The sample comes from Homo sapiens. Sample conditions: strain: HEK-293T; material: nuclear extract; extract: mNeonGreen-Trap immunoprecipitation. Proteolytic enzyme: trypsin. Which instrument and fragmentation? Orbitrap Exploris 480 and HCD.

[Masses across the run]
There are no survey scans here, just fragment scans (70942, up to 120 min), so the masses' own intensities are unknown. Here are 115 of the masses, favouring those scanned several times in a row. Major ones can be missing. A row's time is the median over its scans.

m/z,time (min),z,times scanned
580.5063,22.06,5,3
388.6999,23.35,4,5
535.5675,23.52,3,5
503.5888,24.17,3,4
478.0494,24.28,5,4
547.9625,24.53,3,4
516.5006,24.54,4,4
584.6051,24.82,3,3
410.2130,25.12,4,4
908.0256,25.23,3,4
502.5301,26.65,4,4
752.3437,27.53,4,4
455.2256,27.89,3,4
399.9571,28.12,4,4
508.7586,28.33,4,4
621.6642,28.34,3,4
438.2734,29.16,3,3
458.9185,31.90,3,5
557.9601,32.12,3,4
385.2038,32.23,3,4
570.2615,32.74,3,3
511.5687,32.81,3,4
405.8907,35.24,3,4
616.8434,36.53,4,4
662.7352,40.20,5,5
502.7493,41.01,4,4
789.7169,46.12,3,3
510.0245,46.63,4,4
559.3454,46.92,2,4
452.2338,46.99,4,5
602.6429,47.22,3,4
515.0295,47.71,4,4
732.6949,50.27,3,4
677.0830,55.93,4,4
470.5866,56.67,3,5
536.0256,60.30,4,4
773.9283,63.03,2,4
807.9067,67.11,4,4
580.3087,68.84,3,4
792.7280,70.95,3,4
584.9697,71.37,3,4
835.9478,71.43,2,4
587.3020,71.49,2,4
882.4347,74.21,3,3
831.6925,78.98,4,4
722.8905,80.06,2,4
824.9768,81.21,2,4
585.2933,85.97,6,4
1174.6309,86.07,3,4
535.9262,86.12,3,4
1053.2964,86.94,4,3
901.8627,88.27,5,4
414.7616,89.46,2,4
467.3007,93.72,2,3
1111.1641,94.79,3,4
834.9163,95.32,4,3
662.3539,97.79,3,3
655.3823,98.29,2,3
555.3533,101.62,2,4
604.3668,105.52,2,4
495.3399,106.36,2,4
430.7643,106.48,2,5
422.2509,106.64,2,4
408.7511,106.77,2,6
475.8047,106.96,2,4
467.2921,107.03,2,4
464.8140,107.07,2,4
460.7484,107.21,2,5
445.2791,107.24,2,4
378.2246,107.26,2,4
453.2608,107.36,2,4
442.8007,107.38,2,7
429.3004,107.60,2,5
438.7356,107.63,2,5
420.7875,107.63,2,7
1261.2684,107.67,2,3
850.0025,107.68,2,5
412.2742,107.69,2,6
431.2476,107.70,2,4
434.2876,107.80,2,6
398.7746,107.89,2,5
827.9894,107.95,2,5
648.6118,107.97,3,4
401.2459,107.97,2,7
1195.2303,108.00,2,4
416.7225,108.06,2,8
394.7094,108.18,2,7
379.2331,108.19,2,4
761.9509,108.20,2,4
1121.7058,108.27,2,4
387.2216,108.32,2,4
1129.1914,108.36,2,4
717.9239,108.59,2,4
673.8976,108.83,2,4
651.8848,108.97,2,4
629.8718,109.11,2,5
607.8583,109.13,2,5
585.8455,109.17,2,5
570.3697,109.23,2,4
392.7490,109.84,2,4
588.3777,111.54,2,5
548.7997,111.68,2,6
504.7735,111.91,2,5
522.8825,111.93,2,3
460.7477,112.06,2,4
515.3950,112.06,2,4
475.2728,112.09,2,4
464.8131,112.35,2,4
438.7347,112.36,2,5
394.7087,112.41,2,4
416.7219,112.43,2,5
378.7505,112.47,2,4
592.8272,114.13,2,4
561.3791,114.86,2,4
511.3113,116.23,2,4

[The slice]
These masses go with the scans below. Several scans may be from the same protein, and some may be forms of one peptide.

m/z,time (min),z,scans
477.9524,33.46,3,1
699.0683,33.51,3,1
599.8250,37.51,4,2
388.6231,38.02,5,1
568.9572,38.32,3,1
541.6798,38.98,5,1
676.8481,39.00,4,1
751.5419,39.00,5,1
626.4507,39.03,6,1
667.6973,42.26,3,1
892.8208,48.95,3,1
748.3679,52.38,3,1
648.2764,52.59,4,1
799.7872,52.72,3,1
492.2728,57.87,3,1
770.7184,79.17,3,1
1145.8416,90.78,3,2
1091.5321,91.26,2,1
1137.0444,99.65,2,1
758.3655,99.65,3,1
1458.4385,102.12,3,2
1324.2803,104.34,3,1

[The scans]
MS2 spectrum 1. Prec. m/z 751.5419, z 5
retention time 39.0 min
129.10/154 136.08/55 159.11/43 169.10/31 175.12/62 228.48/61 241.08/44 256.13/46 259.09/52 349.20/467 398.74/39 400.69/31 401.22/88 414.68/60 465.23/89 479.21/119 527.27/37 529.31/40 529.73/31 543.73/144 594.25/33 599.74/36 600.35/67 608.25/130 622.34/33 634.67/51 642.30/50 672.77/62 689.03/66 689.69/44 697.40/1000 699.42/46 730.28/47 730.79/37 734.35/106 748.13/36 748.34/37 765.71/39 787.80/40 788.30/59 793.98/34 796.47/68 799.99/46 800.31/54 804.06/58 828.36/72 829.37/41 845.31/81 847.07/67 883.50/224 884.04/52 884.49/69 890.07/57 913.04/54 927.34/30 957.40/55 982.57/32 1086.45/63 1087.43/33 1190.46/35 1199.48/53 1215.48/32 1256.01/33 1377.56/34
Peptide matches:
* KFNHDGEEEEEDDDYGSRTGSISSSVSVPAKPER, 0.99
Protein: Zinc finger CCCH domain-containing protein 14 (ZC3H14, Q6PJT7)
Fragment ions: 136.08: imm(Y), 169.10: int. PA, 175.12: y_1, 241.08: int. EE-H2O, 259.09: int. EE, 349.20: y_6^2, 398.74: y_7^2, 401.22: y_3, 414.68: b_7^2, 479.21: b_8^2, 527.27: b_4, 529.31: y_4, 543.73: b_9^2, 599.74: b_10-NH3^2, 600.35: y_5, 608.25: b_10^2, 622.34: y_12^2, 634.67: y_19^3, 642.30: b_5, 672.77: b_11^2, 689.03: y_20^3, 697.40: y_6, 730.28: b_12^2, 748.13: precursor-NH3^5, 748.34: precursor-NH3^5 isotope, 765.71: y_22^3, 787.80: b_13^2, 788.30: b_13^2 isotope, 796.47: y_7, 799.99: b_21^3, 804.06: y_23^3, 828.36: b_7, 845.31: b_14^2, 847.07: y_24^3, 883.50: y_8, 957.40: b_8, 982.57: y_9, 1086.45: b_9, 1190.46: b_21-H2O^2, 1199.48: b_21^2, 1215.48: b_10, 1256.01: b_22^2, 1377.56: b_25-H2O^2

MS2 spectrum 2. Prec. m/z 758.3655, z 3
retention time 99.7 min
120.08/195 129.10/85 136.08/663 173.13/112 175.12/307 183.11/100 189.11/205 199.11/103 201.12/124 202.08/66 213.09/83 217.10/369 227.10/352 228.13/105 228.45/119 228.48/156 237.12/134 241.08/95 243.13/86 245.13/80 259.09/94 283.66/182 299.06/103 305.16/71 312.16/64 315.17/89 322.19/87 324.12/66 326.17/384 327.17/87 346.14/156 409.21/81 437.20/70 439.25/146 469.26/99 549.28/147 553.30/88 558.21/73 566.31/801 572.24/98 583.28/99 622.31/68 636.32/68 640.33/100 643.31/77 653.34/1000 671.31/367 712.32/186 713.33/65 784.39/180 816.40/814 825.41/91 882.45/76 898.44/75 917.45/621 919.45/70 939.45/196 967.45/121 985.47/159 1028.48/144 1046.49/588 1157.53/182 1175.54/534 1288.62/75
Peptide matches:
* LCEPEVLNSLEETYSPFFR, 0.99
Protein: Zinc finger CCCH domain-containing protein 14 (ZC3H14, Q6PJT7)
Fragment ions: 120.08: imm(F), 136.08: imm(Y), 173.13: int. SL-CO, 175.12: y_1, 183.11: int. SL-H2O, 189.11: a_2, 199.11: int. EP-CO, 201.12: int. SL, 202.08: int. NS, 217.10: b_2, 227.10: int. EP, 228.13: int. LN, 241.08: int. EE-H2O, 243.13: int. LE, 245.13: int. PF, 259.09: int. EE, 283.66: y_4^2, 305.16: y_2-NH3, 315.17: int. LNS, 322.19: y_2, 326.17: int. PEV, 346.14: b_3, 439.25: int. PEVL, 469.26: y_3, 549.28: y_4-NH3, 553.30: int. PEVLN, 566.31: y_4, 572.24: b_5, 636.32: y_5-NH3, 640.33: int. PEVLNS, 643.31: a_6, 653.34: y_5, 671.31: b_6, 784.39: b_7, 816.40: y_6, 898.44: b_8, 917.45: y_7, 967.45: b_9-H2O, 985.47: b_9, 1028.48: y_8-H2O, 1046.49: y_8, 1157.53: y_9-H2O, 1175.54: y_9, 1288.62: y_10

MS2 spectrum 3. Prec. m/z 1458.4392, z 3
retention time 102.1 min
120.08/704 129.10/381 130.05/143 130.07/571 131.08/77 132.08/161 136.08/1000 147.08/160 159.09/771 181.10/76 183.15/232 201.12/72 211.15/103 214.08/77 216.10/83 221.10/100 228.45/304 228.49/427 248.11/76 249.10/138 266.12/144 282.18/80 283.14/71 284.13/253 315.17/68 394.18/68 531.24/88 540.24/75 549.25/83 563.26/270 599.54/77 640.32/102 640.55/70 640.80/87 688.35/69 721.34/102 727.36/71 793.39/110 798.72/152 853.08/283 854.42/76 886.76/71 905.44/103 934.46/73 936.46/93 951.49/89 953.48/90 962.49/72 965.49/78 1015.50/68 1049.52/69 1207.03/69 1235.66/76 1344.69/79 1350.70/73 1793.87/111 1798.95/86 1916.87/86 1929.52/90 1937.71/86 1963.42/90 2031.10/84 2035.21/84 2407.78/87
Peptide matches: unassigned

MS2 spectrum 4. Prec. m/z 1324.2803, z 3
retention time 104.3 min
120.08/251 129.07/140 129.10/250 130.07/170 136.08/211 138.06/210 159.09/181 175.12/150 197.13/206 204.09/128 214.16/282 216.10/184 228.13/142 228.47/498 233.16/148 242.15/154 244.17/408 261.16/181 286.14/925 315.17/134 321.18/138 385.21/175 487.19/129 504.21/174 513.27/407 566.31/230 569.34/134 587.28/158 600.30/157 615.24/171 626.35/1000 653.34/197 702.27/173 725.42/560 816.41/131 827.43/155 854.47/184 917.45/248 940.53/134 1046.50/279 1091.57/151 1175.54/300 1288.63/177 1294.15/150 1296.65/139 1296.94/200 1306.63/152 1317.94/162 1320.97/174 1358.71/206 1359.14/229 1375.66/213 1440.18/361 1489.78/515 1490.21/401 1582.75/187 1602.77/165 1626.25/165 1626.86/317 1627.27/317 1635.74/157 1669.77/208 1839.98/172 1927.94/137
Peptide matches:
* QLDM(ox)QSSWVYETGRLCEPEVLNSLEETYSPFFR with an M+1 precursor, 0.95
Protein: Zinc finger CCCH domain-containing protein 14 (ZC3H14, Q6PJT7)
Fragment ions: 120.08: imm(F), 136.08: imm(Y), 159.09: imm(W), 175.12: y_1, 214.16: a_2, 242.15: b_2, 315.17: int. LNS, 487.19: b_4-NH3, 504.21: b_4, 566.31: y_4, 615.24: b_5-NH3, 653.34: y_5, 702.27: b_6-NH3, 816.41: y_6, 917.45: y_7, 1046.50: y_8, 1175.54: y_9, 1288.63: y_10, 1294.15: y_22^2, 1317.94: precursor-H2O^3, 1375.66: y_11, 1440.18: y_24^2, 1582.75: y_26^2, 1602.77: y_13, 1626.25: y_27^2, 1669.77: y_28^2, 1927.94: y_16

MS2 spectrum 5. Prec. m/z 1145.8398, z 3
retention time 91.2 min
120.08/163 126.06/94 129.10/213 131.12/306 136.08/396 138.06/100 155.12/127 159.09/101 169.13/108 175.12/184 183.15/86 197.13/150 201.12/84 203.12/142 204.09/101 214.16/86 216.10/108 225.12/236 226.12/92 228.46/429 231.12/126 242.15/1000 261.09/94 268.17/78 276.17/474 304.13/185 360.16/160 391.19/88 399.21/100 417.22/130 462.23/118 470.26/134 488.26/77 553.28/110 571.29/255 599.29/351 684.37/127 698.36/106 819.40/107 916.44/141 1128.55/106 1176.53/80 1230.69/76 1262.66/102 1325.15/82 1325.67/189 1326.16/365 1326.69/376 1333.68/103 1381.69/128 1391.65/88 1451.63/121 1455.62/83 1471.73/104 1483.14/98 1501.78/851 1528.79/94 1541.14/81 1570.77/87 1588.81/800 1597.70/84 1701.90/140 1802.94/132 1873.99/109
Peptide matches:
* LQIDPVM(ox)AETLQMSQDYYDMESMVHADTR with an M+2 precursor, 0.35
* LQIDPVMAETLQM(ox)SQDYYDMESMVHADTR with an M+2 precursor, 0.35
* LQIDPVMAETLQMSQDYYDM(ox)ESMVHADTR with an M+2 precursor, 0.10
Localization is not certain.
Protein: Zinc finger CCCH domain-containing protein 14 (ZC3H14, Q6PJT7), if the peptide is right
Fragment ions, taking the likeliest candidate: 136.08: imm(Y), 175.12: y_1, 214.16: a_2, 225.12: b_2-NH3, 242.15: b_2, 276.17: y_2, 391.19: y_3, 462.23: y_4, 470.26: b_4, 599.29: y_5, 698.36: y_6, 916.44: y_8, 1176.53: y_10

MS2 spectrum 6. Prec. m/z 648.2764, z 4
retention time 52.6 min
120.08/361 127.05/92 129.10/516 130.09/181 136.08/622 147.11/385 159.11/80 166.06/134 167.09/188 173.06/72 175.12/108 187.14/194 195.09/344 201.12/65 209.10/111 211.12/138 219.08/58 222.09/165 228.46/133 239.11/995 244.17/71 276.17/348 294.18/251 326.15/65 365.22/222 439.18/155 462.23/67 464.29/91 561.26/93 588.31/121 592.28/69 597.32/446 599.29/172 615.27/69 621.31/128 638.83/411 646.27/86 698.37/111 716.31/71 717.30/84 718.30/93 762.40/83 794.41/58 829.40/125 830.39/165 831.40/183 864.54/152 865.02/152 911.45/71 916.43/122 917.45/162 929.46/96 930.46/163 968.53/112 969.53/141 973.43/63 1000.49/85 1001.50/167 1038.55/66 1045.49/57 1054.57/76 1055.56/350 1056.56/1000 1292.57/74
Peptide matches:
* GDSVEKNQDYYDMESMVHADTR, 0.99
Protein: a variant or close relative of Zinc finger CCCH domain-containing protein 14 (ZC3H14, Q6PJT7)
Fragment ions: 136.08: imm(Y), 173.06: b_2, 175.12: y_1, 276.17: y_2, 462.23: y_4, 599.29: y_5, 646.27: y_11^2, 698.37: y_6, 829.40: y_7, 916.43: y_8, 973.43: b_9, 1045.49: y_9

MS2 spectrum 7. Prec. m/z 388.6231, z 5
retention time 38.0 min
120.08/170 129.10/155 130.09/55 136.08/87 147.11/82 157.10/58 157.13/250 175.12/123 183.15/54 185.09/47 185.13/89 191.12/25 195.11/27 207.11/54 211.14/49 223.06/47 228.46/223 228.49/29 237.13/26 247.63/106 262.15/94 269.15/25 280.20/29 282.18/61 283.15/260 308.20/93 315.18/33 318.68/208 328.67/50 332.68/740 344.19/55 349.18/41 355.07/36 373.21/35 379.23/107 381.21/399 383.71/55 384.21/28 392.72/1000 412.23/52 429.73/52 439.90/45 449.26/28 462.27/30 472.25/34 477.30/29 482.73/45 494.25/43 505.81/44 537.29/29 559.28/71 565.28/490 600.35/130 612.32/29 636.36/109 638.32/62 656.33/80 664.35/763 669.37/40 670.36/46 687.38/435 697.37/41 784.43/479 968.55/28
Peptide matches:
* RHEAAVPPLAIPSARPEK, 0.99
Protein: Zinc finger CCCH domain-containing protein 14 (ZC3H14, Q6PJT7)
Fragment ions: 129.10: y_1-H2O, 130.09: y_1-NH3, 147.11: y_1, 157.10: int. PS-CO, 157.13: int. LA-CO, 183.15: int. PL-CO, 185.09: int. PS, 185.13: int. LA, 195.11: int. PP, 211.14: int. PL, 247.63: b_4^2, 262.15: y_7^3, 282.18: int. PLA, 283.15: b_5^2, 308.20: int. PPL, 315.18: int. SAR, 332.68: b_6^2, 344.19: y_6^2, 373.21: y_3, 379.23: int. PPLA, 381.21: b_7^2, 383.71: y_7-H2O^2, 384.21: y_7-NH3^2, 392.72: y_7^2, 412.23: int. PSAR, 429.73: b_8^2, 449.26: y_8^2, 494.25: b_4, 537.29: a_5, 565.28: b_5, 600.35: y_5, 636.36: a_6, 664.35: b_6, 669.37: y_6-H2O, 670.36: y_6-NH3, 687.38: y_6, 784.43: y_7, 968.55: y_9

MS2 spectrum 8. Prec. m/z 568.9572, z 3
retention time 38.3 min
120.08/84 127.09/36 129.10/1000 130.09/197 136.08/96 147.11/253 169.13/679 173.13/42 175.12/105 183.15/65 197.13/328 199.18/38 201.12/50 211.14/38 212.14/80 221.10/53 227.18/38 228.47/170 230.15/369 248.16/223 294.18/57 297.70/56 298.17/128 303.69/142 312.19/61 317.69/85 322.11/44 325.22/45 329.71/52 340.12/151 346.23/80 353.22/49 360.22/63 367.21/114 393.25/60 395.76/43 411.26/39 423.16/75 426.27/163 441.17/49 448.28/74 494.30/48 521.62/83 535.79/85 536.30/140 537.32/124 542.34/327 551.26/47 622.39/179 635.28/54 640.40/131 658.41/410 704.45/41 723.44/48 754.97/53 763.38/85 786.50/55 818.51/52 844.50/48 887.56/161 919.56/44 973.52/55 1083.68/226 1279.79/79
Peptide matches:
* TPRIS(ph)PPIKEEETK, 0.70
* T(ph)PRISPPIKEEETK, 0.15
Localization is not certain.
Protein: Zinc finger CCCH domain-containing protein 14 (ZC3H14, Q6PJT7)
Fragment ions, taking the likeliest candidate: 129.10: y_1-H2O, 130.09: y_1-NH3, 147.11: y_1, 230.15: y_2-H2O, 248.16: y_2, 317.69: b_6-H3PO4^2, 535.79: b_9^2, 536.30: precursor-H3PO4^3, 537.32: b_5-H3PO4, 635.28: b_5, 763.38: y_6, 844.50: b_8-H3PO4, 973.52: y_8

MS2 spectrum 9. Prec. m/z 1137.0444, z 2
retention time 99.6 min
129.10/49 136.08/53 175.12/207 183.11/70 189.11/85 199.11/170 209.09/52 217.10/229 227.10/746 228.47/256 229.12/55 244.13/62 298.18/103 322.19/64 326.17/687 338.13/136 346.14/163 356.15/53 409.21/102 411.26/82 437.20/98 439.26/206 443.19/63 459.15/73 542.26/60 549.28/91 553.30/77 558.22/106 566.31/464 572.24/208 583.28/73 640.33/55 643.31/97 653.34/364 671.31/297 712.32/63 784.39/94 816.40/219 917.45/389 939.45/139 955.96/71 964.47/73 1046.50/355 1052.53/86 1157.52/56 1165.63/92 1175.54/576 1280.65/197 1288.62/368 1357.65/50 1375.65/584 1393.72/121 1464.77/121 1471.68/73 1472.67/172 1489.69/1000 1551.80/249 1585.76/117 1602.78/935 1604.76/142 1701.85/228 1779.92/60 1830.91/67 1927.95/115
The same neutral mass as scan 2, in a different charge state and at about the same time. Shared peaks include that scan's y_2, y_4, y_5, y_6, y_7, y_8, y_9 and y_10.
Peptide matches:
* LCEPEVLNSLEETYSPFFR, 0.99
Protein: Zinc finger CCCH domain-containing protein 14 (ZC3H14, Q6PJT7)
Fragment ions: 136.08: imm(Y), 175.12: y_1, 189.11: a_2, 199.11: int. EP-CO, 209.09: int. EP-H2O, 217.10: b_2, 227.10: int. EP, 229.12: int. EV, 322.19: y_2, 326.17: int. PEV, 338.13: int. EPE-H2O, 346.14: b_3, 356.15: int. EPE, 439.26: int. PEVL, 443.19: b_4, 459.15: int. CEPE, 549.28: y_4-NH3, 553.30: int. PEVLN, 566.31: y_4, 572.24: b_5, 640.33: int. PEVLNS, 643.31: a_6, 653.34: y_5, 671.31: b_6, 784.39: b_7, 816.40: y_6, 917.45: y_7, 955.96: y_16-NH3^2, 964.47: y_16^2, 1046.50: y_8, 1157.52: y_9-H2O, 1175.54: y_9, 1288.62: y_10, 1357.65: y_11-H2O, 1375.65: y_11, 1471.68: y_12-H2O, 1472.67: y_12-NH3, 1489.69: y_12, 1585.76: y_13-NH3, 1602.78: y_13, 1701.85: y_14, 1830.91: y_15, 1927.95: y_16

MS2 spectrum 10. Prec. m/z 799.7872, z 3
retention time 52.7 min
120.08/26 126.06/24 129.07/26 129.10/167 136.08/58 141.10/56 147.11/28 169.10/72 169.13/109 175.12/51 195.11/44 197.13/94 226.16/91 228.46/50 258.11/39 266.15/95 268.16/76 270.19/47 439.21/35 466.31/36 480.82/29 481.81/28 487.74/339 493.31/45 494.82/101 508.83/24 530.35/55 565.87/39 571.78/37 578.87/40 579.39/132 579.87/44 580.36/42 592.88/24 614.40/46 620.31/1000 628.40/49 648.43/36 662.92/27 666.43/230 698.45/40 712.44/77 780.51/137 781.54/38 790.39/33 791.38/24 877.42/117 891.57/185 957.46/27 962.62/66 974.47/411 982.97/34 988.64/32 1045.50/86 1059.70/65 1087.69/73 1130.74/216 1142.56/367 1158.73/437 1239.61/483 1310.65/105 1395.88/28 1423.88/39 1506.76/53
Peptide matches:
* RIPVLSPKPVAPPAPPSSSQLCR, 0.99
Protein: a variant or close relative of Zinc finger CCCH domain-containing protein 14 (ZC3H14, Q6PJT7)
Fragment ions: 141.10: int. AP-CO, 169.10: int. AP, 169.13: int. PV-CO, 175.12: y_1, 195.11: int. PP, 197.13: int. PV, 226.16: int. PK, 266.15: int. APP, 268.16: int. PVA, 270.19: b_2, 439.21: y_8^2, 466.31: b_4, 487.74: y_9^2, 493.31: int. PKPVA, 494.82: b_9^2, 571.78: y_11^2, 579.39: b_5, 579.87: b_11^2, 620.31: y_12^2, 628.40: b_12^2, 648.43: b_6-H2O, 666.43: b_6, 712.44: b_14^2, 877.42: y_8, 891.57: b_8, 974.47: y_9, 988.64: b_9, 1045.50: y_10, 1059.70: a_10, 1087.69: b_10, 1130.74: a_11, 1142.56: y_11, 1158.73: b_11, 1239.61: y_12, 1310.65: y_13, 1395.88: a_14, 1423.88: b_14, 1506.76: y_15

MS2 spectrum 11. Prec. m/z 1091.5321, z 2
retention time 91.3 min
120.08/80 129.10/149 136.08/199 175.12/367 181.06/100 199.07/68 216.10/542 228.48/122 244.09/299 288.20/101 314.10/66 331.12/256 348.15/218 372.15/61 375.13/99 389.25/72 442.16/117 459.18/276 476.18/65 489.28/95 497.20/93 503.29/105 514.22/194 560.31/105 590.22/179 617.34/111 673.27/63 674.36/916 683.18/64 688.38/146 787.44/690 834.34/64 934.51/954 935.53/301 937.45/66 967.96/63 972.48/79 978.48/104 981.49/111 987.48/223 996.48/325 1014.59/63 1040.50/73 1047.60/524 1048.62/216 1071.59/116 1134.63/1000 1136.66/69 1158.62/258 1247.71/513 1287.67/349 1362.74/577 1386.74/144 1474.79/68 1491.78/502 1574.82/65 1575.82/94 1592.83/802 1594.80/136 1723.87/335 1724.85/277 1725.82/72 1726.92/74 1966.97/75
Peptide matches:
* SQDQMTEDLSLFLGNNTIR, 0.90
Protein: Zinc finger CCCH domain-containing protein 14 (ZC3H14, Q6PJT7)
Fragment ions: 120.08: imm(F), 175.12: y_1, 199.07: b_2-NH3, 216.10: b_2, 244.09: int. QD, 288.20: y_2, 314.10: b_3-NH3, 331.12: b_3, 372.15: int. QDQ, 375.13: int. DQM, 389.25: y_3, 442.16: b_4-NH3, 459.18: b_4, 476.18: int. DQMT, 503.29: y_4, 590.22: b_5, 617.34: y_5, 673.27: b_6-H2O, 674.36: y_6, 787.44: y_7, 934.51: y_8, 1047.60: y_9, 1134.63: y_10, 1247.71: y_11, 1362.74: y_12, 1491.78: y_13, 1574.82: y_14-H2O, 1575.82: y_14-H2O isotope, 1592.83: y_14, 1723.87: y_15

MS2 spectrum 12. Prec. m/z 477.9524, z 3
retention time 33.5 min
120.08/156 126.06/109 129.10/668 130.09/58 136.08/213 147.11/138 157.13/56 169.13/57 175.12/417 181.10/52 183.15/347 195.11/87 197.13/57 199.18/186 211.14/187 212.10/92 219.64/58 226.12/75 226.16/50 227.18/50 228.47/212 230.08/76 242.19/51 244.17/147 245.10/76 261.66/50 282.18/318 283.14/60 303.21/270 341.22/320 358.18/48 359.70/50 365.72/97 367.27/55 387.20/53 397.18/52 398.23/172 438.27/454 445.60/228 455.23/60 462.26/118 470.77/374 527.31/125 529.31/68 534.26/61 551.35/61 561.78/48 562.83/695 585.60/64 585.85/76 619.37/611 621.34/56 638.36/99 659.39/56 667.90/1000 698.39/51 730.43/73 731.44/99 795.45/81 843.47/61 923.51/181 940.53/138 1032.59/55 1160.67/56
Peptide matches:
* PPLAIPSARPEKR, 0.99
Protein: Zinc finger CCCH domain-containing protein 14 (ZC3H14, Q6PJT7)
Fragment ions: 175.12: y_1, 183.15: int. PL-CO, 195.11: b_2, 211.14: int. PL, 282.18: int. PLA, 303.21: y_2, 445.60: y_12^3, 462.26: y_8-NH3^2, 470.77: y_8^2, 527.31: y_9^2, 529.31: y_4, 562.83: y_10^2, 619.37: y_11^2, 659.39: y_12-NH3^2, 667.90: y_12^2, 843.47: y_7, 923.51: y_8-NH3, 940.53: y_8

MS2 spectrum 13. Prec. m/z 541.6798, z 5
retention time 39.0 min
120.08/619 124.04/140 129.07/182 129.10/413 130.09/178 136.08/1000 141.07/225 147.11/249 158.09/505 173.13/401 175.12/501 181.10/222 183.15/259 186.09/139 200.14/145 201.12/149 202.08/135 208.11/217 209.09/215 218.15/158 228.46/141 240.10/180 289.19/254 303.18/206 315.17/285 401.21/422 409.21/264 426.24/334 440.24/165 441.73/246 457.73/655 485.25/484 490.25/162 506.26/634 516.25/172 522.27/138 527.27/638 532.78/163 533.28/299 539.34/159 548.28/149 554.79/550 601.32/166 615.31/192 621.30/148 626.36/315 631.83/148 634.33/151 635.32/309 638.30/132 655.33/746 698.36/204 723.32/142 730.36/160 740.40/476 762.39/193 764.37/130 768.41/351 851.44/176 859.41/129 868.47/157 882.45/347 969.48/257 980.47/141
Peptide matches:
* NADSGVHLNRLQFQQQQNSIHAAK, 0.90
Protein: Zinc finger CCCH domain-containing protein 14 (ZC3H14, Q6PJT7)
Fragment ions: 120.08: imm(F), 129.10: y_1-H2O, 130.09: y_1-NH3, 147.11: y_1, 158.09: a_2, 186.09: b_2, 200.14: y_2-H2O, 201.12: y_2-NH3, 218.15: y_2, 289.19: y_3, 315.17: int. NSI, 426.24: y_4, 490.25: y_9-NH3^2, 539.34: y_5, 626.36: y_6, 740.40: y_7, 851.44: y_8-NH3, 868.47: y_8

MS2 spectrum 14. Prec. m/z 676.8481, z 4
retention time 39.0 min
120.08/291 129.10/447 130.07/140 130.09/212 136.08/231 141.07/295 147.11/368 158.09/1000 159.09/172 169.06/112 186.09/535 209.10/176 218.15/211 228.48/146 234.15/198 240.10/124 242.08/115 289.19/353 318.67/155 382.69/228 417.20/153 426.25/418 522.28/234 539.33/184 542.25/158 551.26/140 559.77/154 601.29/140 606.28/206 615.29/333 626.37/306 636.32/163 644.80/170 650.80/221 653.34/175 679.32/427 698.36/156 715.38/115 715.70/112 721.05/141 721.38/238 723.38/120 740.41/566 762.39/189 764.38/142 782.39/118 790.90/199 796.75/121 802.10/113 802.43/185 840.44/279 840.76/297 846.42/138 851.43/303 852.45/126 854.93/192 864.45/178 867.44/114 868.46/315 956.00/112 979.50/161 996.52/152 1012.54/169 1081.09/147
Same neutral mass as scan 13, at another charge and at about the same time. Recurring here: scan 13's b_2, y_1, y_2, y_3, y_5, y_6, y_7 and y_8.
Peptide matches:
* NADSGVHLNRLQFQQQQNSIHAAK, 0.99
Protein: Zinc finger CCCH domain-containing protein 14 (ZC3H14, Q6PJT7)
Fragment ions: 120.08: imm(F), 129.10: y_1-H2O, 130.09: y_1-NH3, 147.11: y_1, 158.09: a_2, 169.06: b_2-NH3, 186.09: b_2, 209.10: int. HA, 218.15: y_2, 289.19: y_3, 426.25: y_4, 539.33: y_5, 626.37: y_6, 653.34: b_12^2, 721.05: y_18^3, 721.38: y_18^3 isotope, 723.38: y_7-NH3, 740.41: y_7, 764.38: y_13^2, 782.39: b_14-NH3^2, 790.90: b_14^2, 802.10: y_21^3, 802.43: y_21^3 isotope, 840.44: y_22^3, 846.42: b_15-NH3^2, 851.43: y_8-NH3, 854.93: b_15^2, 868.46: y_8, 956.00: y_16^2, 979.50: y_9-NH3, 996.52: y_9, 1012.54: y_17^2, 1081.09: y_18^2

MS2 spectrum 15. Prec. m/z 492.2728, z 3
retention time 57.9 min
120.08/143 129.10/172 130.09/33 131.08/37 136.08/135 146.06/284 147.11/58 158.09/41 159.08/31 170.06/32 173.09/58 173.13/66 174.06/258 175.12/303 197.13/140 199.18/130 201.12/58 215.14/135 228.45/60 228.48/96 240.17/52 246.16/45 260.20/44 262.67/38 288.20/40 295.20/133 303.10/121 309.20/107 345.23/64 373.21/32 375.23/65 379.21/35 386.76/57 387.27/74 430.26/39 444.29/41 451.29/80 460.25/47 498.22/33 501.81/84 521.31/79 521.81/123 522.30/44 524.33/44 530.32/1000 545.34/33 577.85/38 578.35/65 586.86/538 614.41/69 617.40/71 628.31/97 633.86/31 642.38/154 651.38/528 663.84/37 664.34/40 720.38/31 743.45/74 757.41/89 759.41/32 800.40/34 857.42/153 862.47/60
Peptide matches:
* (ac)-MEIGTEISRKIR, 0.99
Protein: Zinc finger CCCH domain-containing protein 14 (ZC3H14, Q6PJT7)
Fragment ions: 131.08: int. GT-CO, 146.06: a_1, 158.09: y_1-NH3, 159.08: int. GT, 173.13: int. IS-CO, 174.06: b_1, 175.12: y_1, 201.12: int. IS, 288.20: y_2, 303.10: b_2, 386.76: y_6^2, 451.29: y_7^2, 501.81: y_8^2, 521.31: y_9-H2O^2, 521.81: y_9-NH3^2, 530.32: y_9^2, 577.85: y_10-H2O^2, 578.35: y_10-NH3^2, 586.86: y_10^2, 642.38: y_11-H2O^2, 651.38: y_11^2

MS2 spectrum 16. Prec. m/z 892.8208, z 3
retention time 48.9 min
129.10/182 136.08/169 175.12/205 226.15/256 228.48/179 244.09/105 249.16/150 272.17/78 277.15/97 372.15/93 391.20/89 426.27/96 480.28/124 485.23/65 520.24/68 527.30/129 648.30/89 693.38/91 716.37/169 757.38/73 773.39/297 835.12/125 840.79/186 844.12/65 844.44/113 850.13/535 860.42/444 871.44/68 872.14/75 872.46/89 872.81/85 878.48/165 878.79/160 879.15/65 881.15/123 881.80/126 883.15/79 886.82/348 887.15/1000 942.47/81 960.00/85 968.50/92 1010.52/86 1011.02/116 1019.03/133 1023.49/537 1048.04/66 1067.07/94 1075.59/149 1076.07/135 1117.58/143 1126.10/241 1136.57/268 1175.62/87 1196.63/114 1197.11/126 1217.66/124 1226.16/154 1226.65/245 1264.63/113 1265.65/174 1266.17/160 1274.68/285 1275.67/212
Peptide matches:
* KPTVTLTYGSSRPSIEIYRPPASR, 0.90
Protein: Zinc finger CCCH domain-containing protein 14 (ZC3H14, Q6PJT7)
Fragment ions: 136.08: imm(Y), 175.12: y_1, 226.15: b_2, 249.16: int. IY-CO, 277.15: int. IY, 426.27: b_4, 480.28: y_8^2, 527.30: y_5, 693.38: y_12^2, 850.13: y_23^3, 878.48: y_16-NH3^2, 886.82: precursor-H2O^3, 887.15: precursor-NH3^3, 960.00: y_17-NH3^2, 968.50: y_17^2, 1010.52: y_18-NH3^2, 1011.02: y_18-NH3^2 isotope, 1019.03: y_18^2, 1067.07: b_19-NH3^2, 1075.59: b_19^2, 1117.58: b_11-H2O, 1126.10: y_20^2, 1175.62: y_21^2, 1217.66: y_22-NH3^2, 1226.16: y_22^2, 1266.17: y_23-NH3^2, 1274.68: y_23^2

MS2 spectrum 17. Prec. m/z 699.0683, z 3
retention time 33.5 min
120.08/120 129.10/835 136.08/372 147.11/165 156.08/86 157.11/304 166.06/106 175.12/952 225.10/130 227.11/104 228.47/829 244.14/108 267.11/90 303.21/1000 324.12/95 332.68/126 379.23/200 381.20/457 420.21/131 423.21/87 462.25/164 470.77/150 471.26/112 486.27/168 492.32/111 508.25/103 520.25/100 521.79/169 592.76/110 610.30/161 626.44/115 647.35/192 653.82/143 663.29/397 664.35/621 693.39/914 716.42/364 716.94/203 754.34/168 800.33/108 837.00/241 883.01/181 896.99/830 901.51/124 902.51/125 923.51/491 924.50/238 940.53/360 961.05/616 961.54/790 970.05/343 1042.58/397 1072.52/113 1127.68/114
Against scan 7, the neutral mass is about 156.10 Da heavier. Shared peaks include scan 7's b_6, b_6^2 and b_7^2. Shifted by that mass, divided by the ion's charge: that scan's y_1 to 303.21 (y_2 here), y_7 to 940.53 (y_8 here), y_7^2 to 470.77 (y_8^2 here).
Peptide matches:
* RHEAAVPPLAIPSARPEKR, 0.99
Protein: Zinc finger CCCH domain-containing protein 14 (ZC3H14, Q6PJT7)
Fragment ions: 157.11: y_1-H2O, 175.12: y_1, 267.11: int. HE, 303.21: y_2, 332.68: b_6^2, 379.23: int. PPLA, 381.20: b_7^2, 423.21: b_3, 462.25: y_8-NH3^2, 470.77: y_8^2, 486.27: b_9^2, 492.32: int. PPLAI, 521.79: b_10^2, 664.35: b_6, 693.39: precursor-NH3^3, 716.42: y_13^2, 837.00: y_16^2, 896.99: b_17^2, 901.51: y_17^2, 923.51: y_8-NH3, 940.53: y_8, 961.05: b_18^2, 961.54: y_18-NH3^2, 970.05: y_18^2, 1042.58: b_10

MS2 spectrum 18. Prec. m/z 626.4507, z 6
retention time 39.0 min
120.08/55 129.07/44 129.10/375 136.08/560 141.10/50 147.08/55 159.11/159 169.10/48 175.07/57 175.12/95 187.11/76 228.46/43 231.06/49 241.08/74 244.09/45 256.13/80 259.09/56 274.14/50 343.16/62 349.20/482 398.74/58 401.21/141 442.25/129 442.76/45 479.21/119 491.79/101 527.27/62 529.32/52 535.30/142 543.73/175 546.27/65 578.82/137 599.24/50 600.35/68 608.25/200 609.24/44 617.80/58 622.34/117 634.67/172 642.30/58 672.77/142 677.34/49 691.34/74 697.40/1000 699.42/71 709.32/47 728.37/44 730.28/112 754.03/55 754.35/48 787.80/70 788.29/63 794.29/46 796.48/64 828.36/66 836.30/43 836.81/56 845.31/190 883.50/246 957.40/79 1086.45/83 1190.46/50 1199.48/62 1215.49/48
Same neutral mass as scan 1, at another charge and at about the same time. The peaks in common include scan 1's y_5, y_6, y_6^2, y_7, y_7^2, y_8, y_12^2 and y_19^3.
Peptide matches:
* KFNHDGEEEEEDDDYGSRTGSISSSVSVPAKPER, 0.99
Protein: Zinc finger CCCH domain-containing protein 14 (ZC3H14, Q6PJT7)
Fragment ions: 120.08: imm(F), 136.08: imm(Y), 141.10: int. PA-CO, 147.08: int. SS-CO, 159.11: int. SV-CO, 169.10: int. PA, 175.07: int. SS, 175.12: y_1, 187.11: int. SV, 231.06: int. DD, 241.08: int. EE-H2O, 256.13: int. SSV-H2O, 259.09: int. EE, 274.14: int. SSV, 349.20: y_6^2, 398.74: y_7^2, 401.21: y_3, 442.25: y_8^2, 479.21: b_8^2, 491.79: y_9^2, 527.27: b_4, 535.30: y_10^2, 543.73: b_9^2, 578.82: y_11^2, 599.24: b_10-H2O^2, 600.35: y_5, 608.25: b_10^2, 622.34: y_12^2, 634.67: y_19^3, 642.30: b_5, 672.77: b_11^2, 697.40: y_6, 730.28: b_12^2, 787.80: b_13^2, 796.48: y_7, 828.36: b_7, 836.30: b_14-H2O^2, 836.81: b_14-NH3^2, 845.31: b_14^2, 883.50: y_8, 957.40: b_8, 1086.45: b_9, 1190.46: b_21-H2O^2, 1199.48: b_21^2, 1215.49: b_10

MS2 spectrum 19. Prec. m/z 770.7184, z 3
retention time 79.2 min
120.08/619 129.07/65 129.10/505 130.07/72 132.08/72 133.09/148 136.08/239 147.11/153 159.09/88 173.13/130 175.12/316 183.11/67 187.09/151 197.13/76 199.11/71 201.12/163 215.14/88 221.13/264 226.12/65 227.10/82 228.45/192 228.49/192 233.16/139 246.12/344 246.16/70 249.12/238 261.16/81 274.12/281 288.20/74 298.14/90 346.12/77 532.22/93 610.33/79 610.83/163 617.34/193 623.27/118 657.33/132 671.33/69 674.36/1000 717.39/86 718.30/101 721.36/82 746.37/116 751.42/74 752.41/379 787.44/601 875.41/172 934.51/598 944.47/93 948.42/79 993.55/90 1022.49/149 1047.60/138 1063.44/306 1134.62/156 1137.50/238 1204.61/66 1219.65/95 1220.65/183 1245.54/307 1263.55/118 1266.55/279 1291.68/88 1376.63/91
Relative to scan 11, the neutral mass is about 128.08 Da heavier. Recurring here: scan 11's y_1, y_2, y_5, y_6, y_7, y_8, y_9 and y_10.
Peptide matches:
* KSQDQMTEDLSLFLGNNTIR, 0.99
Protein: Zinc finger CCCH domain-containing protein 14 (ZC3H14, Q6PJT7)
Fragment ions: 120.08: imm(F), 173.13: int. LS-CO, 175.12: y_1, 183.11: int. LS-H2O, 197.13: int. TI-H2O, 199.11: b_2-NH3, 201.12: int. LS, 215.14: int. TI, 233.16: int. LF-CO, 261.16: int. LF, 288.20: y_2, 346.12: int. TED, 532.22: b_9^2, 617.34: y_5, 623.27: b_11-H2O^2, 657.33: y_6-NH3, 674.36: y_6, 787.44: y_7, 934.51: y_8, 1047.60: y_9, 1063.44: b_9, 1134.62: y_10, 1245.54: b_11-H2O, 1263.55: b_11, 1376.63: b_12

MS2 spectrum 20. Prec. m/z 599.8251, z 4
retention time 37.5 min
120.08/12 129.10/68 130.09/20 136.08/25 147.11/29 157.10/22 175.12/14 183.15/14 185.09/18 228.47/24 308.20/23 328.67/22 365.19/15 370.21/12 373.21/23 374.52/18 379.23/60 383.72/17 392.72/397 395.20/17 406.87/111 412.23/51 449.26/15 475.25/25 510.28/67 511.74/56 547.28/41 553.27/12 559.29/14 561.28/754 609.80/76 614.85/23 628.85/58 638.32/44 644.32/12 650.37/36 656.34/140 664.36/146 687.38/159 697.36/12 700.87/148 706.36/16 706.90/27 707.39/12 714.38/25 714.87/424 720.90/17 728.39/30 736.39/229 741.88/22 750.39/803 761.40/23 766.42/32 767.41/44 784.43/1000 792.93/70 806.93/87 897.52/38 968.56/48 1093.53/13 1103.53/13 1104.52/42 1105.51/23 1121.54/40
Against scan 7, the neutral mass is about 457.19 Da heavier. Recurring here: that scan's y_1, y_3, y_6, y_7, y_7^2, y_8^2 and y_9. Shifted by that mass, divided by the ion's charge: scan 7's b_5^2 to 511.74 (b_9^2 here), b_6 to 1121.54 (b_10 here), b_6^2 to 561.28 (b_10^2 here), b_7^2 to 609.80 (b_11^2 here).
Peptide matches:
* GDERRHEAAVPPLAIPSARPEK, 0.90
Protein: Zinc finger CCCH domain-containing protein 14 (ZC3H14, Q6PJT7)
Fragment ions: 129.10: y_1-H2O, 130.09: y_1-NH3, 147.11: y_1, 157.10: int. PS-CO, 185.09: int. PS, 308.20: int. PPL, 373.21: y_3, 374.52: b_10^3, 379.23: int. PPLA, 383.72: y_7-H2O^2, 392.72: y_7^2, 406.87: b_11^3, 412.23: int. PSAR, 449.26: y_8^2, 511.74: b_9^2, 561.28: b_10^2, 609.80: b_11^2, 638.32: int. PSARPE, 687.38: y_6, 706.36: b_13-NH3^2, 714.87: b_13^2, 741.88: b_14-NH3^2, 750.39: b_14^2, 766.42: y_7-H2O, 767.41: y_7-NH3, 784.43: y_7, 806.93: b_15^2, 897.52: y_8, 968.56: y_9, 1103.53: b_10-H2O, 1104.52: b_10-NH3, 1121.54: b_10

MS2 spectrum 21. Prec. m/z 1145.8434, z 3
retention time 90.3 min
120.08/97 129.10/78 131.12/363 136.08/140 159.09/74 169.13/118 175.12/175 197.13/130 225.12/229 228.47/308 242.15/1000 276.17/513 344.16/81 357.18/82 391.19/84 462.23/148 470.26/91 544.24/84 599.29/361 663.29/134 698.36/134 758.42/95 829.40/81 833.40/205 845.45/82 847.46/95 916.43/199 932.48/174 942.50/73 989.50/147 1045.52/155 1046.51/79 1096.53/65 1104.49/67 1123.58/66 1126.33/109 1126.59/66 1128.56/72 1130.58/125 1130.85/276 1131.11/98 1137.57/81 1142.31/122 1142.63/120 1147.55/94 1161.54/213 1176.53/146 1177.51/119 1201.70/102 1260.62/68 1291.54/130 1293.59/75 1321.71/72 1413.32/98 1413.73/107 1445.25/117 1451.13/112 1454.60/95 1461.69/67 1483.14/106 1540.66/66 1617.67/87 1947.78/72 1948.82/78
Peptide matches:
* LQIDPVM(ox)AETLQMSQDYYDMESMVHADTR with an M+2 precursor, 0.90
* LQIDPVMAETLQM(ox)SQDYYDMESMVHADTR with an M+2 precursor, 0.05
Localization is not certain.
Protein: Zinc finger CCCH domain-containing protein 14 (ZC3H14, Q6PJT7)
Fragment ions, taking the likeliest candidate: 136.08: imm(Y), 169.13: int. PV-CO, 175.12: y_1, 197.13: int. PV, 225.12: b_2-NH3, 242.15: b_2, 276.17: y_2, 344.16: int. PVM(ox), 357.18: int. QID, 391.19: y_3, 462.23: y_4, 470.26: b_4, 544.24: int. PVM(ox)AE, 599.29: y_5, 698.36: y_6, 829.40: y_7, 916.43: y_8, 1096.53: b_10-H2O, 1291.54: y_11, 1454.60: y_12, 1617.67: y_13, 1947.78: y_16

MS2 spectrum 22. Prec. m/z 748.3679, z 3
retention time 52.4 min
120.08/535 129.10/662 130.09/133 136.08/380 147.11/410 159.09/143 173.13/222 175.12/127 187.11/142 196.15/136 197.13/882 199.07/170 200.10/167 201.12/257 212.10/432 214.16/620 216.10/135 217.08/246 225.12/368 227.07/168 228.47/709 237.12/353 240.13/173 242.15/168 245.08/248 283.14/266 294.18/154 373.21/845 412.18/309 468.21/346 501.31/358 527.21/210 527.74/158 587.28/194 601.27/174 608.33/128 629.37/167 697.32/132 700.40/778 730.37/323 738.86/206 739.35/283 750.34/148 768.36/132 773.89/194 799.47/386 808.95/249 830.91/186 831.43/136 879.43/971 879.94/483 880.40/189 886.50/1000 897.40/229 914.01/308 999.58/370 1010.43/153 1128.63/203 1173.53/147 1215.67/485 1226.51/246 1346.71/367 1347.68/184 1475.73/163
Peptide matches:
* QLEDPNAEMSELSVAQKPEK, 0.99
Protein: a variant or close relative of Zinc finger CCCH domain-containing protein 14 (ZC3H14, Q6PJT7)
Fragment ions: 129.10: y_1-H2O, 130.09: y_1-NH3, 147.11: y_1, 173.13: int. LS-CO, 187.11: y_3^2, 199.07: int. SE-H2O, 200.10: int. AQ, 201.12: int. LS, 212.10: int. PN, 214.16: a_2, 217.08: int. SE, 225.12: b_2-NH3, 227.07: int. ED-H2O, 242.15: b_2, 245.08: int. ED, 283.14: int. PNA, 373.21: y_3, 412.18: int. PNAE, 468.21: b_4-H2O, 501.31: y_4, 608.33: y_11^2, 629.37: y_5, 697.32: b_6, 700.40: y_6, 750.34: b_7-H2O, 768.36: b_7, 773.89: y_14^2, 799.47: y_7, 830.91: y_15^2, 886.50: y_8, 897.40: b_8, 999.58: y_9, 1010.43: b_9-H2O, 1128.63: y_10, 1215.67: y_11, 1226.51: b_11-H2O, 1346.71: y_12, 1475.73: y_13

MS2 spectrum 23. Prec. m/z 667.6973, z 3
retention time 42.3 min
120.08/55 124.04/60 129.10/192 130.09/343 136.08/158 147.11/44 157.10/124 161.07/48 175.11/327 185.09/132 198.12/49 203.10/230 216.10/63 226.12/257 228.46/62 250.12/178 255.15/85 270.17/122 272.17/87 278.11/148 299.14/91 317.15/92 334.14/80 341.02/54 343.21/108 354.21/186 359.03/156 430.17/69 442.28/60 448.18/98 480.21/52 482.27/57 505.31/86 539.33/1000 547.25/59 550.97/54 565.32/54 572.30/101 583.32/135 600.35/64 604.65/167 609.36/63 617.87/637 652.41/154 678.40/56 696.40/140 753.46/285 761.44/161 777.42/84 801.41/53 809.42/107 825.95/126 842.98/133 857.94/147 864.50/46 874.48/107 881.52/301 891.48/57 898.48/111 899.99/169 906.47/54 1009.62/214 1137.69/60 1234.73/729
Peptide matches:
* TTNYSTVPQKQTLPVAPR, 0.99
Protein: Zinc finger CCCH domain-containing protein 14 (ZC3H14, Q6PJT7)
Fragment ions: 136.08: imm(Y), 175.11: a_2, 185.09: b_2-H2O, 198.12: int. PQ-CO, 203.10: b_2, 216.10: int. TN, 226.12: int. PQ, 250.12: int. NY-CO, 255.15: y_2-NH3, 272.17: y_2, 278.11: int. NY, 299.14: b_3-H2O, 317.15: b_3, 343.21: y_3, 354.21: int. PQK, 442.28: y_4, 480.21: b_4, 482.27: int. PQKQ, 505.31: y_9^2, 539.33: y_5, 583.32: int. PQKQT, 609.36: y_11-NH3^2, 617.87: y_11^2, 652.41: y_6, 696.40: int. PQKQTL, 753.46: y_7, 761.44: y_14^2, 842.98: y_15^2, 864.50: y_8-NH3, 881.52: y_8, 891.48: y_16-NH3^2, 899.99: y_16^2, 1009.62: y_9, 1234.73: y_11

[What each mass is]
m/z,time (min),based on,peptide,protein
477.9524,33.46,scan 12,PPLAIPSARPEKR,ZC3H14
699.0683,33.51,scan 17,RHEAAVPPLAIPSARPEKR,ZC3H14
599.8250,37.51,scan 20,GDERRHEAAVPPLAIPSARPEK,ZC3H14
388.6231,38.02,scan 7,RHEAAVPPLAIPSARPEK,ZC3H14
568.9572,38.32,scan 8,TPRIS(ph)PPIKEEETK (site uncertain),ZC3H14
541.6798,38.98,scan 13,NADSGVHLNRLQFQQQQNSIHAAK,ZC3H14
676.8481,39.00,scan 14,NADSGVHLNRLQFQQQQNSIHAAK,ZC3H14
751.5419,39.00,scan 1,KFNHDGEEEEEDDDYGSRTGSISSSVSVPAKPER,ZC3H14
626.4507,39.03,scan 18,KFNHDGEEEEEDDDYGSRTGSISSSVSVPAKPER,ZC3H14
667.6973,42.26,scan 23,TTNYSTVPQKQTLPVAPR,ZC3H14
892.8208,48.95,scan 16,KPTVTLTYGSSRPSIEIYRPPASR,ZC3H14
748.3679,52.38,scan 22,QLEDPNAEMSELSVAQKPEK,a variant or close relative of ZC3H14
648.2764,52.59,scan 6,GDSVEKNQDYYDMESMVHADTR,a variant or close relative of ZC3H14
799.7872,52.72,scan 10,RIPVLSPKPVAPPAPPSSSQLCR,a variant or close relative of ZC3H14
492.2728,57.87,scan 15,(ac)-MEIGTEISRKIR,ZC3H14
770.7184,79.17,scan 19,KSQDQMTEDLSLFLGNNTIR,ZC3H14
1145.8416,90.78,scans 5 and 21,LQIDPVM(ox)AETLQMSQDYYDMESMVHADTR with an M+2 precursor (site uncertain),ZC3H14
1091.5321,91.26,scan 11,SQDQMTEDLSLFLGNNTIR,ZC3H14
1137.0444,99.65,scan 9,LCEPEVLNSLEETYSPFFR,ZC3H14
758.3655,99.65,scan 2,LCEPEVLNSLEETYSPFFR,ZC3H14
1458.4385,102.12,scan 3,no label,-
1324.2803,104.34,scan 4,QLDM(ox)QSSWVYETGRLCEPEVLNSLEETYSPFFR with an M+1 precursor,ZC3H14

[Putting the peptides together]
- Scans 1, 2, 4, 6, 7, 8, 9, 10, 11, 12, 13, 14, 15, 16, 17, 18, 19, 20, 21, 22 and 23: 18 peptides of Zinc finger CCCH domain-containing protein 14 (ZC3H14, Q6PJT7) or of its close relatives. Scan 5 may belong here too.